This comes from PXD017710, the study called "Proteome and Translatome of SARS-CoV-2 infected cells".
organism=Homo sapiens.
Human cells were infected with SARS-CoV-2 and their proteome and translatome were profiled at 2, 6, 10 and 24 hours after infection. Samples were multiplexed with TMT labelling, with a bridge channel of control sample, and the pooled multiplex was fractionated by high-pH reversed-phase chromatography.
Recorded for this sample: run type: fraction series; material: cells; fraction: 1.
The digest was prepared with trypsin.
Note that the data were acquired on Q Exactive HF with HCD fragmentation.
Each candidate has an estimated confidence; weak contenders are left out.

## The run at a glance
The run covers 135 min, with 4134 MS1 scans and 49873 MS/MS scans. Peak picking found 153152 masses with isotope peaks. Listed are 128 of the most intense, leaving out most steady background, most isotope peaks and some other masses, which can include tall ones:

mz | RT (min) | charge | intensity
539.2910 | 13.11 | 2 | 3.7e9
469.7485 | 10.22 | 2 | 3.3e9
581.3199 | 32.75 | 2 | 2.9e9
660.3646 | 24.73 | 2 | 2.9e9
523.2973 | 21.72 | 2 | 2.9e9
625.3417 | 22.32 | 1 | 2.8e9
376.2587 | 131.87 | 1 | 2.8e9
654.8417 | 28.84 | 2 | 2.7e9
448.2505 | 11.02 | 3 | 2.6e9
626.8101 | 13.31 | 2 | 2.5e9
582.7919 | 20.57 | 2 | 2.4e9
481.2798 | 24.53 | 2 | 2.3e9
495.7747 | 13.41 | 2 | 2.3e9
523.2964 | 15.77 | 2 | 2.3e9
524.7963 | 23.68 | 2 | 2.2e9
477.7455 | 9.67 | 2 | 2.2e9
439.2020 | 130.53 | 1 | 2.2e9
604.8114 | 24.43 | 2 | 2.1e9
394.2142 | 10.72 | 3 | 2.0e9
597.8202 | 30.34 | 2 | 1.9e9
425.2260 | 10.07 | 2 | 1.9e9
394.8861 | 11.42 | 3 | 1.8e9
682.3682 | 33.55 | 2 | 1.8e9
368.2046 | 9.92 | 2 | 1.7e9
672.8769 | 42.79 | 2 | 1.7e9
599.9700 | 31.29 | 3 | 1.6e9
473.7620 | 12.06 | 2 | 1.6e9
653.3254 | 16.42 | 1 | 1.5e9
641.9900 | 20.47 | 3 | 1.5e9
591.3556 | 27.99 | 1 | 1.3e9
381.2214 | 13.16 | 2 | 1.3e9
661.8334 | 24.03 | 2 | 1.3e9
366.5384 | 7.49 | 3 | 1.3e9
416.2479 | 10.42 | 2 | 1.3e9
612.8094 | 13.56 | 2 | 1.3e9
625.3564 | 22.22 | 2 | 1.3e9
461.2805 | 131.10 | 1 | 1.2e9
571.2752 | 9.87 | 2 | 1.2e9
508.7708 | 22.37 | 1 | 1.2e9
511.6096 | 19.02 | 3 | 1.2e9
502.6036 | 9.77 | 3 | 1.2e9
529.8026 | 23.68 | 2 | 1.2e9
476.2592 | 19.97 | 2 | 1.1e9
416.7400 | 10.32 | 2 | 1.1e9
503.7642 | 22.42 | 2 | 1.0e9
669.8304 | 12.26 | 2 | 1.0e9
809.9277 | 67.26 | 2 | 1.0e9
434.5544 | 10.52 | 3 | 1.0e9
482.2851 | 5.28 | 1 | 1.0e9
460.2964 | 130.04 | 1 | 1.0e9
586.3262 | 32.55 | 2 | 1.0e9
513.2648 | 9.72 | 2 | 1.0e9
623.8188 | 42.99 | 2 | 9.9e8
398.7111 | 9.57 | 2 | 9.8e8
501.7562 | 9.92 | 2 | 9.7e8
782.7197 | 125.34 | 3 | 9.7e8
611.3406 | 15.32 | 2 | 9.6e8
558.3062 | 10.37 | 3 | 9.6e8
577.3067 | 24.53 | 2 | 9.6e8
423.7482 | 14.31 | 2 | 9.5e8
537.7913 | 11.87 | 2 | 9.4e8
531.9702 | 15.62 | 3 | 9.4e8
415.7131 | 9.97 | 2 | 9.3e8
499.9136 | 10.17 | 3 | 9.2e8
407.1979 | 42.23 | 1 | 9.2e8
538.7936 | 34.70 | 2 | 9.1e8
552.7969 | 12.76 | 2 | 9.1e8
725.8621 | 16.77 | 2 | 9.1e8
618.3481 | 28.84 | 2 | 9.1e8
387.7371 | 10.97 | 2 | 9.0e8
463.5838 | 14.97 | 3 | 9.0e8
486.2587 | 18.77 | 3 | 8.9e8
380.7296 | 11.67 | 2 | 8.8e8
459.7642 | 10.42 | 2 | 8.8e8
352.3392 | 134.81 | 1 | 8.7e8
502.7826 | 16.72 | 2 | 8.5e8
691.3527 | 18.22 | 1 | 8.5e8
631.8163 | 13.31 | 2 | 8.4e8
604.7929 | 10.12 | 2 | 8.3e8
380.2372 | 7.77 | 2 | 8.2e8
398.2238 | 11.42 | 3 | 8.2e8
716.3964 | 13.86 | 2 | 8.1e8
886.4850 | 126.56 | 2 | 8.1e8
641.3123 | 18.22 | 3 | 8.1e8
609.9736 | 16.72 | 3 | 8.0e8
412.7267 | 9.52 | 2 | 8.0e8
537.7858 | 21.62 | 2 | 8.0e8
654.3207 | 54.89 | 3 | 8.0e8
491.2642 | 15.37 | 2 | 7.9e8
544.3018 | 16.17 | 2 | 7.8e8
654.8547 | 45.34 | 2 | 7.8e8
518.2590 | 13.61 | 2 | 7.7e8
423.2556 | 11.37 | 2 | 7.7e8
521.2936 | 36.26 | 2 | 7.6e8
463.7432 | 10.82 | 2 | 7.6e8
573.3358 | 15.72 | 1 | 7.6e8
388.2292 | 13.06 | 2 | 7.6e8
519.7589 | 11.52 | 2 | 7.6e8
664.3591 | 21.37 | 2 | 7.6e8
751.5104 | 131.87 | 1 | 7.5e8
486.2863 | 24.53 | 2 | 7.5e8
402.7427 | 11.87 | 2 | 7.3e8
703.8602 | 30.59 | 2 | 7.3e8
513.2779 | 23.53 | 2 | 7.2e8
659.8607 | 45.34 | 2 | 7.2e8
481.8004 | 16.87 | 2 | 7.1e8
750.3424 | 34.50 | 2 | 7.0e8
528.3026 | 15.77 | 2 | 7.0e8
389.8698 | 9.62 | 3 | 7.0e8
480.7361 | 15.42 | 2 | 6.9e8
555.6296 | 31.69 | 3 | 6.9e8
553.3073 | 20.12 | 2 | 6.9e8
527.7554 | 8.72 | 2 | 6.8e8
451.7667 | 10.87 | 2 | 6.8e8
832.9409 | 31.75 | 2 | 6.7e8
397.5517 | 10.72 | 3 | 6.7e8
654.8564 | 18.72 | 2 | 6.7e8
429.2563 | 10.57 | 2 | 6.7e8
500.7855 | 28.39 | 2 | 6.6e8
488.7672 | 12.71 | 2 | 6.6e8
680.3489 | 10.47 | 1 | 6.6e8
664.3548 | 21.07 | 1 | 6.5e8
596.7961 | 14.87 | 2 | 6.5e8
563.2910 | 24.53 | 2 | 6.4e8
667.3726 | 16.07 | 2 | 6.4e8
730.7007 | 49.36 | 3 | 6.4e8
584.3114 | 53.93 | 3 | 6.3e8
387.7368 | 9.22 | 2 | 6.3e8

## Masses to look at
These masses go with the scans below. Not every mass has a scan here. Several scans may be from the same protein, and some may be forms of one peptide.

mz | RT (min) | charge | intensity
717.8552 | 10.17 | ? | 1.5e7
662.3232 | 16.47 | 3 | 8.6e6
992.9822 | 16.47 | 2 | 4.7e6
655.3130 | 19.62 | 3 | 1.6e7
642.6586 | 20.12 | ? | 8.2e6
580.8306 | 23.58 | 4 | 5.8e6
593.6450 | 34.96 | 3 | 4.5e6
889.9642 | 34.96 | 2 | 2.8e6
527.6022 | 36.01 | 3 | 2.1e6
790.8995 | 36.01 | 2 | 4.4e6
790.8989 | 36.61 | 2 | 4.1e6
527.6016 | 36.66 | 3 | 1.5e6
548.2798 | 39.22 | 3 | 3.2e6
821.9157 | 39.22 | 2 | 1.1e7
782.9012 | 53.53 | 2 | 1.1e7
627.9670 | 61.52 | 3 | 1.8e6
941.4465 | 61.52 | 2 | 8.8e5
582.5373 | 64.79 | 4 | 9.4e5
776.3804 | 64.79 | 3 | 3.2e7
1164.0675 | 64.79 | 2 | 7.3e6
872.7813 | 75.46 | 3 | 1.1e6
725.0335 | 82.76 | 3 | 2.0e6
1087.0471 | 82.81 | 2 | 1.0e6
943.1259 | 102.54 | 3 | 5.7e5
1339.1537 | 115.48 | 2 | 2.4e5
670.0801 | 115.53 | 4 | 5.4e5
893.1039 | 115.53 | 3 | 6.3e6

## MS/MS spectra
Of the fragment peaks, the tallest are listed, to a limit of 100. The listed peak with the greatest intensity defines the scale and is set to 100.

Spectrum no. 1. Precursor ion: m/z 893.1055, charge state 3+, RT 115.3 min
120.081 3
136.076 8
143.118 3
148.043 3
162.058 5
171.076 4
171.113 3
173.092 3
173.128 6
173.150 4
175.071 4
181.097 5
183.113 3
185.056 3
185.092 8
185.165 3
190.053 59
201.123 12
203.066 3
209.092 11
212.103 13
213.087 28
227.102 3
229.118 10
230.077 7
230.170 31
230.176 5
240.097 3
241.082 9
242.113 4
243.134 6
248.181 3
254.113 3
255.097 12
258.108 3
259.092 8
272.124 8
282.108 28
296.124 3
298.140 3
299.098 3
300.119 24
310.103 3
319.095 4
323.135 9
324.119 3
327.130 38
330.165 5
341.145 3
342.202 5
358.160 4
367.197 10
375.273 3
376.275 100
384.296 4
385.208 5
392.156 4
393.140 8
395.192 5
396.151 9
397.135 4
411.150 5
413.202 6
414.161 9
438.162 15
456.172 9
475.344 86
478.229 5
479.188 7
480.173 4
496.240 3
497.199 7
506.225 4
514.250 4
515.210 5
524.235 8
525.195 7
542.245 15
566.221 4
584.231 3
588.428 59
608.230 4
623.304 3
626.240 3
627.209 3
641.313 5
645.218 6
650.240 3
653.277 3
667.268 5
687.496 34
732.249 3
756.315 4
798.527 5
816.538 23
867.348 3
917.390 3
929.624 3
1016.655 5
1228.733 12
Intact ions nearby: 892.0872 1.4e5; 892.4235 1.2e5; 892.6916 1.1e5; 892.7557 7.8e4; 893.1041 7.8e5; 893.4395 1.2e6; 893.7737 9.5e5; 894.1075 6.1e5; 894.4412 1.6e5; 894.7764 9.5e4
First choice: [+42.0106]-M[+15.9949]EPNDSTSTAVEEPDSLEVLVK[+229.1629]
Est. probability: 99%
Assignments:
- internal AV-CO, 143.118
- a1, 162.058
- internal AV, 171.113
- internal TA, 173.092
- internal SL-CO, 173.128
- internal DS-CO, 175.071
- internal SL-H2O, 183.113
- internal DS-H2O, 185.056
- internal PD-CO, 185.092
- b1, 190.053
- internal SL, 201.123
- internal DS, 203.066
- internal EP-H2O, 209.092
- internal PN, 212.103
- internal PD, 213.087
- internal EP, 227.102
- internal VE, 229.118
- internal ND, 230.077
- cleaved tag, 230.170
- internal EE-H2O, 241.082
- internal LE, 243.134
- b2-CH4SO, 255.097
- internal EE, 259.092
- internal PDS-H2O, 282.108
- internal PDS, 300.119
- b2, 319.095
- internal EPN-H2O, 323.135
- internal PND, 327.130
- internal SLE, 330.165
- internal EPN, 341.145
- internal LEV, 342.202
- internal VEE, 358.160
- y1, 376.275
- internal PDSL, 413.202
- internal PNDS, 414.161
- internal EPND, 456.172
- y2, 475.344
- internal PNDST, 515.210
- internal PDSLE, 542.245
- y3, 588.428
- b5-H2O, 627.209
- internal PDSLEV, 641.313
- b5, 645.218
- y4, 687.496
- b6, 732.249
- y5-H2O, 798.527
- y5, 816.538
- y6, 929.624
- y7, 1016.655
- y9, 1228.733

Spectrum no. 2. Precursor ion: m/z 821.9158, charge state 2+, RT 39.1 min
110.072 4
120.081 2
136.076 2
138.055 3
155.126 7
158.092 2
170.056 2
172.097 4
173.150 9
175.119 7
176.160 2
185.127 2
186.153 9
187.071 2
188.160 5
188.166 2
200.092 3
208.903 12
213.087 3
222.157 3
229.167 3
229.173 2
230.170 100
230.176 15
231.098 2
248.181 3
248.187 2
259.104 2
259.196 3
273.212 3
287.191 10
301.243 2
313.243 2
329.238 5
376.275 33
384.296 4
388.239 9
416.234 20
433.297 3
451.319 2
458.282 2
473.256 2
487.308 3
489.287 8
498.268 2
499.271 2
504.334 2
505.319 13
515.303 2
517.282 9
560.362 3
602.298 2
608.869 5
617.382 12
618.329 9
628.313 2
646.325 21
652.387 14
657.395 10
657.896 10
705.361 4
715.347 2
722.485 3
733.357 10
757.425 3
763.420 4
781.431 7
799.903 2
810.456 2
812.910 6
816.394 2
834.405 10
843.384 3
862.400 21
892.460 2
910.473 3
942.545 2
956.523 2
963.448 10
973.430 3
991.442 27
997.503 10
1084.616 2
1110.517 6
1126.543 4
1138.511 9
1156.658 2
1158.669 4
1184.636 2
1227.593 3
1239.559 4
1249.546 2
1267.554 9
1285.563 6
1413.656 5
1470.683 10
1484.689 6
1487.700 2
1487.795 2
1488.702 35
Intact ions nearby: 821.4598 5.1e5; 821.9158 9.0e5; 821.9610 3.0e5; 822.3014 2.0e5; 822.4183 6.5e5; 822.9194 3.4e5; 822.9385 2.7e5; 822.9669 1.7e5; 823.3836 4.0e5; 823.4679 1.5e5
First choice: [+229.1629]-GETESEEFEK[+229.1629]
Est. probability: 99%
Assignments:
- imm(F), 120.081
- cleaved tag, 230.170
- a1, 259.196
- b1, 287.191
- y1, 376.275
- a2, 388.239
- b2, 416.234
- y2-H2O, 487.308
- a3, 489.287
- b3-H2O, 499.271
- y2, 505.319
- b3, 517.282
- a4, 618.329
- b4-H2O, 628.313
- b4, 646.325
- y3, 652.387
- a5, 705.361
- b5-H2O, 715.347
- b5, 733.357
- y4-H2O, 763.420
- y4, 781.431
- precursor-H2O 2+, 812.910
- a6, 834.405
- b6, 862.400
- y5-H2O, 892.460
- y5, 910.473
- a7, 963.448
- b7-H2O, 973.430
- b7, 991.442
- y6, 997.503
- a8, 1110.517
- y7, 1126.543
- b8, 1138.511
- y8, 1227.593
- a9, 1239.559
- b9-H2O, 1249.546
- b9, 1267.554

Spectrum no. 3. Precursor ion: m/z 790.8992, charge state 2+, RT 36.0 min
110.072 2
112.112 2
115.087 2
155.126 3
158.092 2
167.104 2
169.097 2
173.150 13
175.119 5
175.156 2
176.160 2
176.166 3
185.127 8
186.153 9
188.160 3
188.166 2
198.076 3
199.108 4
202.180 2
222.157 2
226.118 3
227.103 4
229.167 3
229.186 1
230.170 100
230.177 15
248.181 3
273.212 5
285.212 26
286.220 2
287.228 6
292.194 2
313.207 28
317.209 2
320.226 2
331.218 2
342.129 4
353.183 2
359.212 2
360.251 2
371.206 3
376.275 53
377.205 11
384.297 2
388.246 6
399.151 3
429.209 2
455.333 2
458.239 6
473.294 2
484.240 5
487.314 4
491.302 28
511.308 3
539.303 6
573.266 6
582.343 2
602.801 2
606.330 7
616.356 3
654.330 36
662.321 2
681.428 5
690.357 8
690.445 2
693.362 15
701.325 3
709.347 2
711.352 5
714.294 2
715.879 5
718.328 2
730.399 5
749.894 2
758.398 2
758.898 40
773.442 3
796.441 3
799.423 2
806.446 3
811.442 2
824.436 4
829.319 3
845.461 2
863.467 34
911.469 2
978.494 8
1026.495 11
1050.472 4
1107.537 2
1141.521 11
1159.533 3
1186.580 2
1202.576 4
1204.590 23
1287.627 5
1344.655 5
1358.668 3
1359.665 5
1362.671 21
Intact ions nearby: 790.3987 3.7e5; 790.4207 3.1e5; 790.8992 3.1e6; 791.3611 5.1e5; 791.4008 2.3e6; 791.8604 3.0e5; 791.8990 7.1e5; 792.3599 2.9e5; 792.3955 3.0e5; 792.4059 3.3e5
First choice: [+229.1629]-M[+15.9949]PEDGLSDDK[+229.1629]
Est. probability: 99%
Assignments:
- cleaved tag, 230.170
- internal PED, 342.129
- y1, 376.275
- b1, 377.205
- internal PEDG, 399.151
- y2-H2O, 473.294
- y2, 491.302
- b3-CH4SO, 539.303
- y9 2+, 602.801
- y3, 606.330
- b4-CH4SO, 654.330
- y4, 693.362
- b5-CH4SO, 711.352
- b4, 718.328
- precursor-CH4SO 2+, 758.898
- y5, 806.446
- b6-CH4SO, 824.436
- y6-H2O, 845.461
- y6, 863.467
- b7-CH4SO, 911.469
- y7, 978.494
- b8-CH4SO, 1026.495
- y8, 1107.537
- b9-CH4SO, 1141.521
- y9-H2O, 1186.580
- y9, 1204.590

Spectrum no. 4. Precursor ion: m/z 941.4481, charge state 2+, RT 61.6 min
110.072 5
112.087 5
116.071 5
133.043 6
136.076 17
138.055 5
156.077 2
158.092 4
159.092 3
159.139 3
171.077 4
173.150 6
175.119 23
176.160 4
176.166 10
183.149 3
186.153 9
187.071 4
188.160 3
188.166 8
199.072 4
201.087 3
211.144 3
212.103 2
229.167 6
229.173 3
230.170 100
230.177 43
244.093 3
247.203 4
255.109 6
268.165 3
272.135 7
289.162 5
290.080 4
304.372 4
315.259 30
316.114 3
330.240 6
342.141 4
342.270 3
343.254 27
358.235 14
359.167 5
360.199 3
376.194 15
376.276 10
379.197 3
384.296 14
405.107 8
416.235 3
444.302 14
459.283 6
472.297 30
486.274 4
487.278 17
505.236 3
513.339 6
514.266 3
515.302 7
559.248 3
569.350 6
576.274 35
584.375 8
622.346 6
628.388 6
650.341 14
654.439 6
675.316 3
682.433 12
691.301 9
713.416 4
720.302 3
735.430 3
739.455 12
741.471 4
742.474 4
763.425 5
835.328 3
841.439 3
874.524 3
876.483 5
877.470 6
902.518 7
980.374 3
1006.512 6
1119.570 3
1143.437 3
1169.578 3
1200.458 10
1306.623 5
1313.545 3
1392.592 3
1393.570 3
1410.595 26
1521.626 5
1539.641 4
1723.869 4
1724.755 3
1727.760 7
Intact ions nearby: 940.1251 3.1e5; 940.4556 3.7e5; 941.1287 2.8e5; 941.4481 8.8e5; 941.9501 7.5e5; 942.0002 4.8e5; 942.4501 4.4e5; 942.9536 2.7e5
First choice: [+229.1629]-IEPLGYC[+57.0215]EDAESNR
Est. probability: 99%
Assignments:
- imm(R-NH3), 112.087
- imm(C(cam)), 133.043
- imm(Y), 136.076
- y1-NH3, 158.092
- y1, 175.119
- cleaved tag, 230.170
- internal PLG, 268.165
- y2-NH3, 272.135
- y2, 289.162
- a1, 315.259
- internal EDA, 316.114
- b1, 343.254
- y3-NH3, 359.167
- y3, 376.194
- internal C[+57.0215]ED, 405.107
- a2, 444.302
- b2, 472.297
- y4, 505.236
- y5-NH3, 559.248
- b3, 569.350
- y5, 576.274
- a4, 654.439
- b4, 682.433
- y6, 691.301
- internal PLGYC[+57.0215]E, 720.302
- b5, 739.455
- a6, 874.524
- b6, 902.518
- y8, 980.374
- y9, 1143.437
- y10, 1200.458
- b9, 1306.623
- y11, 1313.545
- y12-H2O, 1392.592
- y12-NH3, 1393.570
- y12, 1410.595
- y13-H2O, 1521.626
- y13, 1539.641

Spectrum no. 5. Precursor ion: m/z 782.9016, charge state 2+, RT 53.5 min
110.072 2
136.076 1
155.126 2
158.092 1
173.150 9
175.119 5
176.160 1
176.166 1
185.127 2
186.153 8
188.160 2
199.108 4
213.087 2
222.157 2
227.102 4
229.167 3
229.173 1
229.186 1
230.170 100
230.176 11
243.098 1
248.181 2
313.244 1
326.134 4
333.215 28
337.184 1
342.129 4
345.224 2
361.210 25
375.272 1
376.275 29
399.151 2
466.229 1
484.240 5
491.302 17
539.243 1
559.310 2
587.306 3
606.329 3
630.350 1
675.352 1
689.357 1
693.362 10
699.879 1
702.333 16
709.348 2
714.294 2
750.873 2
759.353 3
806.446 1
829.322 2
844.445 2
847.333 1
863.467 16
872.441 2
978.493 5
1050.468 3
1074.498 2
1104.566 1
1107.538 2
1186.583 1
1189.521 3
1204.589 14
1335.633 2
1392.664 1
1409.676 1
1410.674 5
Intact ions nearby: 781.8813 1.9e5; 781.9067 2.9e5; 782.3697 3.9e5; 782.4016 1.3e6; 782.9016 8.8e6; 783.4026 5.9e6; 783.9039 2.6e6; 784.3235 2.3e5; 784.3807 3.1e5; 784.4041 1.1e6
Relative to scan 3, the neutral mass is about 16.00 Da lighter. Recurring here: that scan's y2, y3, y4, y5, y6, y7, y8 and y9. Moved by the same mass: that scan's b1 to 361.210, b4 to 702.333.
First choice: [+229.1629]-MPEDGLSDDK[+229.1629]
Est. probability: 99%
Assignments:
- internal PE-CO, 199.108
- internal PE, 227.102
- cleaved tag, 230.170
- a1, 333.215
- internal PED, 342.129
- b1, 361.210
- y1, 376.275
- internal PEDG, 399.151
- y2, 491.302
- a3, 559.310
- b3, 587.306
- y3, 606.329
- y4-H2O, 675.352
- y4, 693.362
- b4, 702.333
- b5, 759.353
- y5, 806.446
- a6, 844.445
- y6, 863.467
- b6, 872.441
- y7, 978.493
- b8, 1074.498
- y8, 1107.538
- y9-H2O, 1186.583
- b9, 1189.521
- y9, 1204.589

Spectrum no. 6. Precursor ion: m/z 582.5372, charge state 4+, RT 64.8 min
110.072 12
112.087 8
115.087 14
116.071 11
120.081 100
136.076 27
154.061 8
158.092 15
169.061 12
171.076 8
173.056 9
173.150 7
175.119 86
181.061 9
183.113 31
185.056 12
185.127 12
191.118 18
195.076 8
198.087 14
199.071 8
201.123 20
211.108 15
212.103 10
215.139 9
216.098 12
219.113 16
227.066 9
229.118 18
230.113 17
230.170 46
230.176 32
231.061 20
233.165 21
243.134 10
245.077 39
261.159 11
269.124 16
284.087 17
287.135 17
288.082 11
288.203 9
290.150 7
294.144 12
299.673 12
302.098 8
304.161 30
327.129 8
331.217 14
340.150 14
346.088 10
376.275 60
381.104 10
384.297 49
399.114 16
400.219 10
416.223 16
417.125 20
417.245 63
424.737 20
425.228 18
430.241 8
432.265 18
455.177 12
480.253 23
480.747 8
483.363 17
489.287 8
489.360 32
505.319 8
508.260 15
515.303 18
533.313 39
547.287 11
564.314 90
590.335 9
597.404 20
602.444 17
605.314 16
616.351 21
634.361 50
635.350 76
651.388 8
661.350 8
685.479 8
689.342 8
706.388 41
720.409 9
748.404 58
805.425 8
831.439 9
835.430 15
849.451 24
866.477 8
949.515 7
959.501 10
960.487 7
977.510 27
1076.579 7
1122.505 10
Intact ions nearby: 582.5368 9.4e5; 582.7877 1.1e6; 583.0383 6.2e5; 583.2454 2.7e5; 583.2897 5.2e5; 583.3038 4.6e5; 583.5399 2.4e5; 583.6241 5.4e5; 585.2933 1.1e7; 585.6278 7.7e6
First choice: [+229.1629]-TTTTNTQVEGDDEAAFLER
Est. probability: 99%
Assignments:
- imm(R-NH3), 112.087
- imm(F), 120.081
- y1-NH3, 158.092
- internal GD, 173.056
- y1, 175.119
- internal AF-CO, 191.118
- internal TN-H2O, 198.087
- internal VE-CO, 201.123
- internal VE-H2O, 211.108
- internal TQ-H2O, 212.103
- internal LE-CO, 215.139
- internal TN, 216.098
- internal AF, 219.113
- internal DE-H2O, 227.066
- internal VE, 229.118
- internal TQ, 230.113
- cleaved tag, 230.170
- internal DD, 231.061
- internal FL-CO, 233.165
- internal LE, 243.134
- internal DE, 245.077
- internal FL, 261.159
- internal EGD-H2O, 284.087
- y2-NH3, 287.135
- internal GDD, 288.082
- internal AAF, 290.150
- internal EGD, 302.098
- y2, 304.161
- b1, 331.217
- y3-NH3, 400.219
- internal EGDD, 417.125
- y3, 417.245
- b2, 432.265
- a3, 505.319
- b3-H2O, 515.303
- b3, 533.313
- y4-NH3, 547.287
- y4, 564.314
- b4-H2O, 616.351
- b4, 634.361
- y5, 635.350
- y6, 706.388
- a5, 720.409
- b5, 748.404
- b6-H2O, 831.439
- y7, 835.430
- b6, 849.451
- a7, 949.515
- b7-H2O, 959.501
- b7-NH3, 960.487
- b7, 977.510
- b8, 1076.579
- y10, 1122.505

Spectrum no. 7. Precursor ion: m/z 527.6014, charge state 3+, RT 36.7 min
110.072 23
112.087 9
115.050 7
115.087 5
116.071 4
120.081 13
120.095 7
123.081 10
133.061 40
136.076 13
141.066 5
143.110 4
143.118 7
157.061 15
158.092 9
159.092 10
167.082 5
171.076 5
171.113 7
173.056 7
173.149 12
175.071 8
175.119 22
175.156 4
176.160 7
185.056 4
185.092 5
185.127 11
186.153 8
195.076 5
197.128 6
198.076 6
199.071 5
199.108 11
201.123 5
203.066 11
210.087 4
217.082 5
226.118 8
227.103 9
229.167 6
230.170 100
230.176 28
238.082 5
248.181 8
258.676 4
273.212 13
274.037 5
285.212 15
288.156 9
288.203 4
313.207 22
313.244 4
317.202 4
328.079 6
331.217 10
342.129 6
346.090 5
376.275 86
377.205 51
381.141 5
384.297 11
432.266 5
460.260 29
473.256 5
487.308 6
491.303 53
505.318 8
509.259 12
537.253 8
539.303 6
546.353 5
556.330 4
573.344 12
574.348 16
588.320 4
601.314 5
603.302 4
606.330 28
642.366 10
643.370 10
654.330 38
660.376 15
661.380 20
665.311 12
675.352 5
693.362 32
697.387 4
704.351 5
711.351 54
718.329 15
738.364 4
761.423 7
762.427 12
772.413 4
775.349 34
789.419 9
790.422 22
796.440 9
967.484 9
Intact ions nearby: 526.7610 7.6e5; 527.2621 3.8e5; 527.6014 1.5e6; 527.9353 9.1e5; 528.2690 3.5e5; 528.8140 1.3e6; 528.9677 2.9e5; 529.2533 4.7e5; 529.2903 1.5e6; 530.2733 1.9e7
The same neutral mass as scan 3, in a different charge state. Shared peaks include that scan's b1, b4, y1, y2, y3 and y4.
First choice: [+229.1629]-M[+15.9949]PEDGLSDDK[+229.1629]
Est. probability: 99%
Assignments:
- cleaved tag, 230.170
- internal PED, 342.129
- y1, 376.275
- b1, 377.205
- y2, 491.303
- b3-CH4SO, 539.303
- y3-H2O, 588.320
- b3, 603.302
- y3, 606.330
- b4-CH4SO, 654.330
- y4-H2O, 675.352
- y4, 693.362
- b5-CH4SO, 711.351
- b4, 718.329
- b5, 775.349
- y5-NH3, 789.419

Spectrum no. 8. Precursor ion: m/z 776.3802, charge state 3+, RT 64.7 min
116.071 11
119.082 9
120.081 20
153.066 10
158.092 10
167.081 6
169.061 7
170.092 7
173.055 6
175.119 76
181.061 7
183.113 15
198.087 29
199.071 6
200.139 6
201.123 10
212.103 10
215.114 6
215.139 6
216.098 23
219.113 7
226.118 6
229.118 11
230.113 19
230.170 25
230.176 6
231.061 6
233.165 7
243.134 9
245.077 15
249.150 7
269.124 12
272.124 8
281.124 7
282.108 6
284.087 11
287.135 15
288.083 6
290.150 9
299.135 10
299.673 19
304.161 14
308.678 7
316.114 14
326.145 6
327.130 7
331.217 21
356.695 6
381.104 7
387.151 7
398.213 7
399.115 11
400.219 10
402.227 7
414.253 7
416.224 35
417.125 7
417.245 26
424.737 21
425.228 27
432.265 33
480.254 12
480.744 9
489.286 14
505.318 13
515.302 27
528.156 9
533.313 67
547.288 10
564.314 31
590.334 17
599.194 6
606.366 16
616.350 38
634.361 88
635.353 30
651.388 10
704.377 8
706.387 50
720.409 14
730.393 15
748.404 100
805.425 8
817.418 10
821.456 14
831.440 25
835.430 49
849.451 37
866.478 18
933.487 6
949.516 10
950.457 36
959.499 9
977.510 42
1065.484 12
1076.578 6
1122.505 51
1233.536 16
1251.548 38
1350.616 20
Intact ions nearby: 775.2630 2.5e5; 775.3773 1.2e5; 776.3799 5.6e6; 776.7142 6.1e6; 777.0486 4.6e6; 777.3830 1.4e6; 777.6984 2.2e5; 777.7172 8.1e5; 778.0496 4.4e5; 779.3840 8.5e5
The same neutral mass as scan 6, in a different charge state and at about the same time. The peaks in common include that scan's y1, y2, y3, y4, y5, y6, y7 and y10.
First choice: [+229.1629]-TTTTNTQVEGDDEAAFLER
Est. probability: 99%
Assignments:
- imm(F), 120.081
- y1-NH3, 158.092
- internal GD, 173.055
- y1, 175.119
- internal TN-H2O, 198.087
- internal VE-CO, 201.123
- internal TQ-H2O, 212.103
- internal LE-CO, 215.139
- internal TN, 216.098
- internal AF, 219.113
- internal VE, 229.118
- internal TQ, 230.113
- cleaved tag, 230.170
- internal DD, 231.061
- internal LE, 243.134
- internal DE, 245.077
- internal EAA, 272.124
- y2-NH3, 287.135
- internal GDD, 288.083
- internal AAF, 290.150
- y2, 304.161
- internal DEA, 316.114
- b1, 331.217
- internal DEAA, 387.151
- y3-NH3, 400.219
- b2-H2O, 414.253
- internal EGDD, 417.125
- y3, 417.245
- b2, 432.265
- a3, 505.318
- b3-H2O, 515.302
- b3, 533.313
- y4-NH3, 547.288
- y4, 564.314
- a4, 606.366
- b4-H2O, 616.350
- b4, 634.361
- y5, 635.353
- y6, 706.387
- a5, 720.409
- b5-H2O, 730.393
- b5, 748.404
- y7-H2O, 817.418
- a6, 821.456
- b6-H2O, 831.440
- y7, 835.430
- b6, 849.451
- a7, 949.516
- y8, 950.457
- b7-H2O, 959.499
- b7, 977.510
- y9, 1065.484
- b8, 1076.578
- y10, 1122.505
- y11-H2O, 1233.536
- y11, 1251.548
- y12, 1350.616

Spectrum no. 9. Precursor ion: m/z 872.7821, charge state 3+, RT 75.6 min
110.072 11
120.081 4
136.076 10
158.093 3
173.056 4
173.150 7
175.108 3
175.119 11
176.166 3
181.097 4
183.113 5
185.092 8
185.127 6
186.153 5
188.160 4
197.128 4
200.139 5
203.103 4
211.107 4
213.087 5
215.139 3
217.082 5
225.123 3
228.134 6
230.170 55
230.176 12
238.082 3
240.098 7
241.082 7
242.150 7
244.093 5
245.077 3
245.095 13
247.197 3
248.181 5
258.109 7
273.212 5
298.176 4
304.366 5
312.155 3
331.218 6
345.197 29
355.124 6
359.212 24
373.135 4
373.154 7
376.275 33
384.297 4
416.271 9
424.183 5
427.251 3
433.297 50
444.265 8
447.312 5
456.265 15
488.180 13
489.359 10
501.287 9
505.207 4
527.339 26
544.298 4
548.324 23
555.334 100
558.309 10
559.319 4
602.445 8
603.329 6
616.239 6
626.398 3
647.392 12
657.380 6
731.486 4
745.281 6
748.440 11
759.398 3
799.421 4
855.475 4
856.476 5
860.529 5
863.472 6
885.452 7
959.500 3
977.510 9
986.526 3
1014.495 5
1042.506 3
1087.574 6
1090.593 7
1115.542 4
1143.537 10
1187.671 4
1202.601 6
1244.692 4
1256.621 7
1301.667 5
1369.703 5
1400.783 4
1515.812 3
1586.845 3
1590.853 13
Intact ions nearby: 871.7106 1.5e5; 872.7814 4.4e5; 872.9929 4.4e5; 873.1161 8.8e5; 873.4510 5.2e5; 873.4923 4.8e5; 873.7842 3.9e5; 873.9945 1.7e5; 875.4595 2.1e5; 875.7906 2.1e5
First choice: [+229.1629]-EPVPM[+15.9949]QDQEQVLNDTVDGK[+229.1629]
Est. probability: 99%
Assignments:
- cleaved tag, 230.170
- a1, 331.218
- internal DQE-H2O, 355.124
- b1, 359.212
- internal DQE, 373.135
- internal PM[+15.9949]Q, 373.154
- y1, 376.275
- y2-NH3, 416.271
- y2, 433.297
- b2, 456.265
- internal PM[+15.9949]QD, 488.180
- a3, 527.339
- y3, 548.324
- b3, 555.334
- internal PM[+15.9949]QDQ, 616.239
- y4, 647.392
- internal PM[+15.9949]QDQE, 745.281
- y5, 748.440
- b5, 799.421
- y6, 863.472
- y7-H2O, 959.500
- y7, 977.510
- b7, 1042.506
- y8, 1090.593

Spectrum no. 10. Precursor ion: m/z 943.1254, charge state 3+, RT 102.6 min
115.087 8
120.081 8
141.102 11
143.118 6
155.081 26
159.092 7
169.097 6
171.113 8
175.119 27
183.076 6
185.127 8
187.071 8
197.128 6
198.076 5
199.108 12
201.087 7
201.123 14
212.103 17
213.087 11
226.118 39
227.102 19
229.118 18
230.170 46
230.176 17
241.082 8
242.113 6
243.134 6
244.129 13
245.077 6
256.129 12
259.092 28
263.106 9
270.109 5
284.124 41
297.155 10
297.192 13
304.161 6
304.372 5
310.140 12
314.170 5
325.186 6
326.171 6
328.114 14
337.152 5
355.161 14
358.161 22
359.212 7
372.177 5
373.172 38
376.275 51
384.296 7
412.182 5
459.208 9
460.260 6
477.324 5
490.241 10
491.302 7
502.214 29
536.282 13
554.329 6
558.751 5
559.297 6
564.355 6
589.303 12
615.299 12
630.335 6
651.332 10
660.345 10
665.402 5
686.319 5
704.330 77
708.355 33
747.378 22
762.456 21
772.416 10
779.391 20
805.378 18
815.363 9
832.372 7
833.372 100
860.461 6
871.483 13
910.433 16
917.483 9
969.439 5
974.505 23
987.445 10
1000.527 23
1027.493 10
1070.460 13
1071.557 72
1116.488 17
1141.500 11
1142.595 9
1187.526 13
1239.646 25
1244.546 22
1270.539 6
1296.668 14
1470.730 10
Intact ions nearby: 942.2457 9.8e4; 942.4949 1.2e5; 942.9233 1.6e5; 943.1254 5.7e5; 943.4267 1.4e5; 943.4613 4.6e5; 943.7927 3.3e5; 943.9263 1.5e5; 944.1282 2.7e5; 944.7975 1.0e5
First choice: [+229.1629]-ETEDEPGEAGLSSGPAPGGLSGLWER
Est. probability: 99%
Assignments:
- imm(W), 159.092
- y1, 175.119
- internal PGG, 212.103
- internal GPA, 226.118
- cleaved tag, 230.170
- internal SGP, 242.113
- internal EPG, 284.124
- y2, 304.161
- internal PGGL, 325.186
- internal PGEA, 355.161
- b1, 359.212
- internal PGEAG, 412.182
- b2, 460.260
- y3, 490.241
- y10 2+, 536.282
- b3, 589.303
- y5, 660.345
- b4-H2O, 686.319
- b4, 704.330
- y6, 747.378
- a5, 805.378
- b5-H2O, 815.363
- b5, 833.372
- y7, 860.461
- y8, 917.483
- b7-H2O, 969.439
- y9, 974.505
- b7, 987.445
- y10, 1071.557
- b8, 1116.488
- y11, 1142.595
- b9, 1187.526
- y12, 1239.646
- b10, 1244.546
- y13, 1296.668
- y15, 1470.730

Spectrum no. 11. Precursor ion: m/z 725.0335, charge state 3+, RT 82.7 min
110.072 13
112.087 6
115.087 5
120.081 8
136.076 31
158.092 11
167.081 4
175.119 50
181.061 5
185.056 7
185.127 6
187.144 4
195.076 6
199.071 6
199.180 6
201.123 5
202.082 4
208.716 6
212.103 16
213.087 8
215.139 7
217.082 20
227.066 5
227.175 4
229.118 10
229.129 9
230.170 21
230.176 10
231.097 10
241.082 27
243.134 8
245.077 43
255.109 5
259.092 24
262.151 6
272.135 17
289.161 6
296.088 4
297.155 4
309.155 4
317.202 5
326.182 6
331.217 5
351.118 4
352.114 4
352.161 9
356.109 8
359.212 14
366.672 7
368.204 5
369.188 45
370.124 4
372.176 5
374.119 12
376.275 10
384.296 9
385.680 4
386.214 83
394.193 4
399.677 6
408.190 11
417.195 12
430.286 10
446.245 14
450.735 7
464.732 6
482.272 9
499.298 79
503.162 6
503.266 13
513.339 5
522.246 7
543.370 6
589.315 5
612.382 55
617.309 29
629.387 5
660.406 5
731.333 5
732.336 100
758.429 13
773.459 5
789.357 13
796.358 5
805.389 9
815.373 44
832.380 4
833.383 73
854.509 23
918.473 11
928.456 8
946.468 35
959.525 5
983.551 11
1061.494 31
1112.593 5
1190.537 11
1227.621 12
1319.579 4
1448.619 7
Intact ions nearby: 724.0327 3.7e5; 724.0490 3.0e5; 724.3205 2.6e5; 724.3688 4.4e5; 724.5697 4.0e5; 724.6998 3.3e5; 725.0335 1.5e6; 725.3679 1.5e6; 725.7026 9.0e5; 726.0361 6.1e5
First choice: [+229.1629]-ESGNDTIDEEELILPNR
Est. probability: 99%
Assignments:
- imm(R-NH3), 112.087
- y1-NH3, 158.092
- y1, 175.119
- internal TI-CO, 187.144
- internal DT-H2O, 199.071
- internal LI-CO, 199.180
- internal ID-CO, 201.123
- internal PN, 212.103
- internal TI, 215.139
- internal DT, 217.082
- internal DE-H2O, 227.066
- internal LI, 227.175
- internal ID, 229.118
- cleaved tag, 230.170
- internal EE-CO, 231.097
- internal EE-H2O, 241.082
- internal EL, 243.134
- internal DE, 245.077
- internal EE, 259.092
- y2-NH3, 272.135
- y2, 289.161
- a1, 331.217
- internal DEE-H2O, 356.109
- b1, 359.212
- y3-H2O, 368.204
- y3-NH3, 369.188
- internal EEL, 372.176
- internal DEE, 374.119
- y3, 386.214
- b2, 446.245
- y4-NH3, 482.272
- y4, 499.298
- internal DEEE, 503.162
- b3, 503.266
- a4, 589.315
- y5, 612.382
- b4, 617.309
- b5, 732.336
- a6, 805.389
- b6-H2O, 815.373
- b6, 833.383
- y7, 854.509
- a7, 918.473
- b7-H2O, 928.456
- b7, 946.468
- y8, 983.551
- b8, 1061.494
- y9, 1112.593
- b9, 1190.537
- y10, 1227.621
- b10, 1319.579
- b11, 1448.619

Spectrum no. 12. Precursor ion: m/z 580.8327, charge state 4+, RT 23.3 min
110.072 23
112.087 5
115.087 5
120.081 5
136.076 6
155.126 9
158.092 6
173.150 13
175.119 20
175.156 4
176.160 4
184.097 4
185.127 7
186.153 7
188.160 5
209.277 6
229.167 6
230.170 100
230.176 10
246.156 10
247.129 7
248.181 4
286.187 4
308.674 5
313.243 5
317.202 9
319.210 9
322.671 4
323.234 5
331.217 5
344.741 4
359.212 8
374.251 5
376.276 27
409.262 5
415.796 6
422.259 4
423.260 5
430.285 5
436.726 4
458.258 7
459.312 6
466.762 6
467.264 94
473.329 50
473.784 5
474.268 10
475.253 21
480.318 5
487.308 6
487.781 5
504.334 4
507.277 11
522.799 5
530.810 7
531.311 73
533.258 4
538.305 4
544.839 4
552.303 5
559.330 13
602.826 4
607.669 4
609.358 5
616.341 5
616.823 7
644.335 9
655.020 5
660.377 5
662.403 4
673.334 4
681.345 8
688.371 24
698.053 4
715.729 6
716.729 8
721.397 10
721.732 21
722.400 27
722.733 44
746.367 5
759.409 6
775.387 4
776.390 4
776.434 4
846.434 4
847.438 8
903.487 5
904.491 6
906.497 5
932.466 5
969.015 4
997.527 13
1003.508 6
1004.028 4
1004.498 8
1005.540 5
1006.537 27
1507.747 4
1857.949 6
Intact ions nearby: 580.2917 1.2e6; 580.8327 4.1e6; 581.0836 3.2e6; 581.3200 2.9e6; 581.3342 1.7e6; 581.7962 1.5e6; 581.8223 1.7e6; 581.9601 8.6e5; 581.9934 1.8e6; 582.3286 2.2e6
First choice: [+229.1629]-EK[+229.1629]EEEEEEK[+229.1629]PK[+229.1629]
Est. probability: 90%
Assignments:
- cleaved tag, 230.170
- a1, 331.217
- b1, 359.212
- y1, 376.276
- y3 2+, 415.796
- b3 2+, 423.260
- y2, 473.329
- y4 2+, 480.318
- b4 2+, 487.781
- y5 2+, 544.839
- b5 2+, 552.303
- y6 2+, 609.358
- b6 2+, 616.823
- b7 2+, 681.345

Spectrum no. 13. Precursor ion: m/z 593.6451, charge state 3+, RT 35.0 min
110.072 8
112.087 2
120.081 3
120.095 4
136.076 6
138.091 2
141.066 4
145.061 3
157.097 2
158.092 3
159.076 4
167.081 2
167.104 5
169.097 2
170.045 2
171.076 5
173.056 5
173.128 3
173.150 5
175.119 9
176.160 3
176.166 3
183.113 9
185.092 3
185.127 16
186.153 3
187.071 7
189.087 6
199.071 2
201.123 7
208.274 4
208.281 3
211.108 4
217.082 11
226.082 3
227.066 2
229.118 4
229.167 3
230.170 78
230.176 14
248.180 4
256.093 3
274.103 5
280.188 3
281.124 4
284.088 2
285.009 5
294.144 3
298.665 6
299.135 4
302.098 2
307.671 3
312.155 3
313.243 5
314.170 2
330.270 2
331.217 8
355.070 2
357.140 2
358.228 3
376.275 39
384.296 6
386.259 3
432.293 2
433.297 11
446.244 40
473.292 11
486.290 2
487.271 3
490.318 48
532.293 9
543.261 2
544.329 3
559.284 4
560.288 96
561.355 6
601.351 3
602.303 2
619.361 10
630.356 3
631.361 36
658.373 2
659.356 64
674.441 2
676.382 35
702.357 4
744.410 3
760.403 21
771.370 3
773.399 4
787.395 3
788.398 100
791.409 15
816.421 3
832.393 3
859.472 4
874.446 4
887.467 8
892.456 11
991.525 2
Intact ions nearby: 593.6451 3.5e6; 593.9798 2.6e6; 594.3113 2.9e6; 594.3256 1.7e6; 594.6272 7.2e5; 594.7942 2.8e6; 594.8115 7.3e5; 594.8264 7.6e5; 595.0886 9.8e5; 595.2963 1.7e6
First choice: [+229.1629]-TDNVEVTDGENK[+229.1629]
Est. probability: 99%
Assignments:
- internal DG-CO, 145.061
- internal GE-CO, 159.076
- internal DG, 173.056
- internal VT-CO, 173.128
- internal VT-H2O, 183.113
- internal GE, 187.071
- internal TD-CO, 189.087
- internal TD-H2O, 199.071
- internal VT, 201.123
- internal VE-H2O, 211.108
- internal TD, 217.082
- internal VE, 229.118
- cleaved tag, 230.170
- internal TDG-H2O, 256.093
- internal TDG, 274.103
- internal DGE-H2O, 284.088
- internal DGE, 302.098
- b1, 331.217
- y1, 376.275
- b2, 446.244
- y2-NH3, 473.292
- y2, 490.318
- a3, 532.293
- b3-NH3, 543.261
- b3, 560.288
- y3-H2O, 601.351
- y3, 619.361
- a4, 631.361
- y4-H2O, 658.373
- b4, 659.356
- y4, 676.382
- a5, 760.403
- b5-NH3, 771.370
- y5-H2O, 773.399
- b5, 788.398
- y5, 791.409
- a6, 859.472
- y6-H2O, 874.446
- b6, 887.467
- y6, 892.456
- y7, 991.525

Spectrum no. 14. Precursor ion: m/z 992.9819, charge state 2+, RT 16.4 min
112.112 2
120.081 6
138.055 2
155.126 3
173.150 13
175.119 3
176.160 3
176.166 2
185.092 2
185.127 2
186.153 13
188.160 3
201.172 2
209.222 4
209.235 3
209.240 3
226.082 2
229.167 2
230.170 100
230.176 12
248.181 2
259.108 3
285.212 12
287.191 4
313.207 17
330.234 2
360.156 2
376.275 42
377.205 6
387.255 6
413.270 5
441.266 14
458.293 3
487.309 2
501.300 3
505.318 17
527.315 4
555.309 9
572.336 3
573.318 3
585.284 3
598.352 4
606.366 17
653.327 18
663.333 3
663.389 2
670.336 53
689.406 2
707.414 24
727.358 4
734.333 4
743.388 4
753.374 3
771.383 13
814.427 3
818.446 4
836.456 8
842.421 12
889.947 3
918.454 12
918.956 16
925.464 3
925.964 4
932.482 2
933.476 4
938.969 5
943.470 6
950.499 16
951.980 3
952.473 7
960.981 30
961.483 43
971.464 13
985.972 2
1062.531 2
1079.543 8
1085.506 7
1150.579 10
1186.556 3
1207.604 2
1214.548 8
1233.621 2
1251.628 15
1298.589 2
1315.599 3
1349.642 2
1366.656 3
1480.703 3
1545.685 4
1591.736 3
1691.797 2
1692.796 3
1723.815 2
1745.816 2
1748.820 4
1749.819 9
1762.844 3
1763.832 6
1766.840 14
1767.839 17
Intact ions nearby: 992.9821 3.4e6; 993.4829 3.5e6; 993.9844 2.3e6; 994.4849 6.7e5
First choice: [+229.1629]-M[+15.9949]QNDTAENETTEK[+229.1629]
Est. probability: 99%
Assignments:
- cleaved tag, 230.170
- y1, 376.275
- b1, 377.205
- b2-CH4SO, 441.266
- y2-H2O, 487.309
- y2, 505.318
- b3-CH4SO, 555.309
- y3, 606.366
- b4-CH4SO, 670.336
- y4-H2O, 689.406
- y4, 707.414
- b4, 734.333
- b5-CH4SO, 771.383
- y5-H2O, 818.446
- y5, 836.456
- b6-CH4SO, 842.421
- y6-H2O, 932.482
- y6-NH3, 933.476
- y6, 950.499
- precursor-CH4SO 2+, 960.981
- precursor-CH4SO 2+ M+1, 961.483
- b7-CH4SO, 971.464
- y7, 1079.543
- b8-CH4SO, 1085.506
- y8, 1150.579
- b9-CH4SO, 1214.548
- y9-H2O, 1233.621
- y9, 1251.628
- b10-CH4SO, 1315.599
- y10, 1366.656
- y11, 1480.703
- b12-CH4SO, 1545.685
- y12-NH3, 1591.736

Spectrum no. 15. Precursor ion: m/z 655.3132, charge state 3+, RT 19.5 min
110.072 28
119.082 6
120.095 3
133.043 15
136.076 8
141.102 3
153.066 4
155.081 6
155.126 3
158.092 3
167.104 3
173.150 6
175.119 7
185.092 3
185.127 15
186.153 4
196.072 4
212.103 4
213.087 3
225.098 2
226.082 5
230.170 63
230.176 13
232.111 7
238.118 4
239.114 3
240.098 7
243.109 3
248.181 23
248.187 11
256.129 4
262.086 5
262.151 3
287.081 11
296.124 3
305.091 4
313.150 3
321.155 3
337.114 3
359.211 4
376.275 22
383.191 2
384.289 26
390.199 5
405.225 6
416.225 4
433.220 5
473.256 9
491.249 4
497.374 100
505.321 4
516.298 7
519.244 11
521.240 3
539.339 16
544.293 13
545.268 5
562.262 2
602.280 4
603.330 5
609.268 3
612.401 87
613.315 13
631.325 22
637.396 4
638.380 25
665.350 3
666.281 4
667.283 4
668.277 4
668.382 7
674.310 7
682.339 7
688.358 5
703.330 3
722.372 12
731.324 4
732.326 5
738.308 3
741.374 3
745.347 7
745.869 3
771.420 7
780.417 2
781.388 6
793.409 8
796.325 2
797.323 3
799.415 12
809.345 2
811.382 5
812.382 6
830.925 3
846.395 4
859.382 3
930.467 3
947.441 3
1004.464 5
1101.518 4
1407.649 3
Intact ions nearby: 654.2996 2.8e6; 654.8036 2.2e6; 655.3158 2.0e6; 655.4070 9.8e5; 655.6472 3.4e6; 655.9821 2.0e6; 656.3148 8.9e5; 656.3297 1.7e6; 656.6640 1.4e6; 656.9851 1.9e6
First choice: [+229.1629]-ENASPAPGTTAEEAM[+15.9949]SR
Est. probability: 90%
Assignments:
- y1-NH3, 158.092
- y1, 175.119
- cleaved tag, 230.170
- y2, 262.151
- b1, 359.211
- y4-CH4SO, 416.225
- b2, 473.256
- a3, 516.298
- b3, 544.293
- y5-CH4SO, 545.268
- a4, 603.330
- y5, 609.268
- b4-H2O, 613.315
- b4, 631.325
- y6-CH4SO, 674.310
- y6, 738.308
- y7-CH4SO, 745.347
- a6, 771.420
- b6, 799.415
- y7, 809.345
- y8-CH4SO, 846.395
- y9-CH4SO, 947.441
- y10-CH4SO, 1004.464
- y11-CH4SO, 1101.518

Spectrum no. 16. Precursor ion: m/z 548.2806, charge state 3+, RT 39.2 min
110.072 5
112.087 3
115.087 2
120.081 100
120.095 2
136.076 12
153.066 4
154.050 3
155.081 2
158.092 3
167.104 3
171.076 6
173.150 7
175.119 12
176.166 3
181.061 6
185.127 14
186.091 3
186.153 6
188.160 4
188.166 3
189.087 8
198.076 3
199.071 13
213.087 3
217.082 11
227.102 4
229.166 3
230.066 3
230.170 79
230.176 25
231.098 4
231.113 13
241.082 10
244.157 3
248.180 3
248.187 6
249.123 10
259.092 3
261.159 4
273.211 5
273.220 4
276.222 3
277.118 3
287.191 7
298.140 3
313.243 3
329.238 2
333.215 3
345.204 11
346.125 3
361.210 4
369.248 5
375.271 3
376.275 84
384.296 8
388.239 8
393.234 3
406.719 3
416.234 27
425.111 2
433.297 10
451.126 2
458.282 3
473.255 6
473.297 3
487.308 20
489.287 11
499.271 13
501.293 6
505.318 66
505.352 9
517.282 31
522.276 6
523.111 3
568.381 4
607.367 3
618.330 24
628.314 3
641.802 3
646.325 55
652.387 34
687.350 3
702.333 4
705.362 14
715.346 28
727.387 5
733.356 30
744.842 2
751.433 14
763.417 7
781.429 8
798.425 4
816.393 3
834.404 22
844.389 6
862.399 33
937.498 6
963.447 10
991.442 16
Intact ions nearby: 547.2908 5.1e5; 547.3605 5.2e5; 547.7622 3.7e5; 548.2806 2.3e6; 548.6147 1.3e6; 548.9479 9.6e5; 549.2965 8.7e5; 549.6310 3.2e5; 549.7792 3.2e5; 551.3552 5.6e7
The same neutral mass as scan 2, in a different charge state and at about the same time. Shared peaks include that scan's b4, b5, b6, b7, y1, y2, y3 and y4.
First choice: [+229.1629]-GETESEEFEK[+229.1629]
Est. probability: 99%
Assignments:
- imm(F), 120.081
- internal ES-CO, 189.087
- internal ES-H2O, 199.071
- internal ET-H2O, 213.087
- internal ES, 217.082
- cleaved tag, 230.170
- internal ET, 231.098
- internal EE-H2O, 241.082
- y2-H2O 2+, 244.157
- internal EF-CO, 249.123
- internal EE, 259.092
- internal EF, 277.118
- b1, 287.191
- internal ESE, 346.125
- y1, 376.275
- a2, 388.239
- b2, 416.234
- y2-H2O, 487.308
- a3, 489.287
- b3-H2O, 499.271
- y2, 505.318
- b3, 517.282
- a4, 618.330
- b4-H2O, 628.314
- b4, 646.325
- y3, 652.387
- a5, 705.362
- b5-H2O, 715.346
- b5, 733.356
- y4-H2O, 763.417
- y4, 781.429
- a6, 834.404
- b6-H2O, 844.389
- b6, 862.399
- a7, 963.447
- b7, 991.442

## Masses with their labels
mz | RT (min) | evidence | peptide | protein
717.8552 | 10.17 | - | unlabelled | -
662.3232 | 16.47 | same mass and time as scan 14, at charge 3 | [+229.1629]-M[+15.9949]QNDTAENETTEK[+229.1629] | CALD1
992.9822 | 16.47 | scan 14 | [+229.1629]-M[+15.9949]QNDTAENETTEK[+229.1629] | CALD1
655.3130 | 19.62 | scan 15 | [+229.1629]-ENASPAPGTTAEEAM[+15.9949]SR | BAG6
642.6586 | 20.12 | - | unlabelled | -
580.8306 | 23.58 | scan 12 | [+229.1629]-EK[+229.1629]EEEEEEK[+229.1629]PK[+229.1629] | CALD1
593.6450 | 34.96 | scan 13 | [+229.1629]-TDNVEVTDGENK[+229.1629] | PHF3
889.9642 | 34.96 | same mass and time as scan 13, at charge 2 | [+229.1629]-TDNVEVTDGENK[+229.1629] | PHF3
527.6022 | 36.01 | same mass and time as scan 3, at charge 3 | [+229.1629]-M[+15.9949]PEDGLSDDK[+229.1629] | CALD1
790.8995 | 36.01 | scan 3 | [+229.1629]-M[+15.9949]PEDGLSDDK[+229.1629] | CALD1
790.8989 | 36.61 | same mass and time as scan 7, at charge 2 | [+229.1629]-M[+15.9949]PEDGLSDDK[+229.1629] | CALD1
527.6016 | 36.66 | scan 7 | [+229.1629]-M[+15.9949]PEDGLSDDK[+229.1629] | CALD1
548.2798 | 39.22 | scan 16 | [+229.1629]-GETESEEFEK[+229.1629] | CALD1
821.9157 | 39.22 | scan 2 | [+229.1629]-GETESEEFEK[+229.1629] | CALD1
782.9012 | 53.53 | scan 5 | [+229.1629]-MPEDGLSDDK[+229.1629] | CALD1
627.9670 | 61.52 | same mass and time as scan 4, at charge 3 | [+229.1629]-IEPLGYC[+57.0215]EDAESNR | PHF3
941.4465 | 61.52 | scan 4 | [+229.1629]-IEPLGYC[+57.0215]EDAESNR | PHF3
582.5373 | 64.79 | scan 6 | [+229.1629]-TTTTNTQVEGDDEAAFLER | CALD1
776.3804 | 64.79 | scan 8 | [+229.1629]-TTTTNTQVEGDDEAAFLER | CALD1
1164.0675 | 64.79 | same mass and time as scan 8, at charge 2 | [+229.1629]-TTTTNTQVEGDDEAAFLER | CALD1
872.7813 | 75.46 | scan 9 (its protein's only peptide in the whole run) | [+229.1629]-EPVPM[+15.9949]QDQEQVLNDTVDGK[+229.1629] | RASA1 (rests on one peptide)
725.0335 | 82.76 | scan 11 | [+229.1629]-ESGNDTIDEEELILPNR | PHF3
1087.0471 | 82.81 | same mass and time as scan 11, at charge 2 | [+229.1629]-ESGNDTIDEEELILPNR | PHF3
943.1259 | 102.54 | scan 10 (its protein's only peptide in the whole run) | [+229.1629]-ETEDEPGEAGLSSGPAPGGLSGLWER | ZNHIT2 (rests on one peptide)
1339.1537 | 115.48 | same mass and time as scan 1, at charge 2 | [+42.0106]-M[+15.9949]EPNDSTSTAVEEPDSLEVLVK[+229.1629] | BAG6
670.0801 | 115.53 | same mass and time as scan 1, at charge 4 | [+42.0106]-M[+15.9949]EPNDSTSTAVEEPDSLEVLVK[+229.1629] | BAG6
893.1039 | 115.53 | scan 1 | [+42.0106]-M[+15.9949]EPNDSTSTAVEEPDSLEVLVK[+229.1629] | BAG6

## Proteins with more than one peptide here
- Scans 1 and 15: 2 peptides of Large proline-rich protein BAG6 (BAG6, P46379). These scans cover residues 1-22 and 970-986 of its 1132 residues.
- Scans 2, 3, 5, 6, 7, 8, 12, 14 and 16: 5 peptides of Caldesmon (CALD1, Q05682). These scans cover residues 81-99, 137-149, 189-199, 544-553 and 622-631 of its 793 residues.
- Scans 4, 11 and 13: 3 peptides of PHD finger protein 3 (PHF3, Q92576). These scans cover residues 96-112, 396-409 and 1510-1521 of its 2039 residues.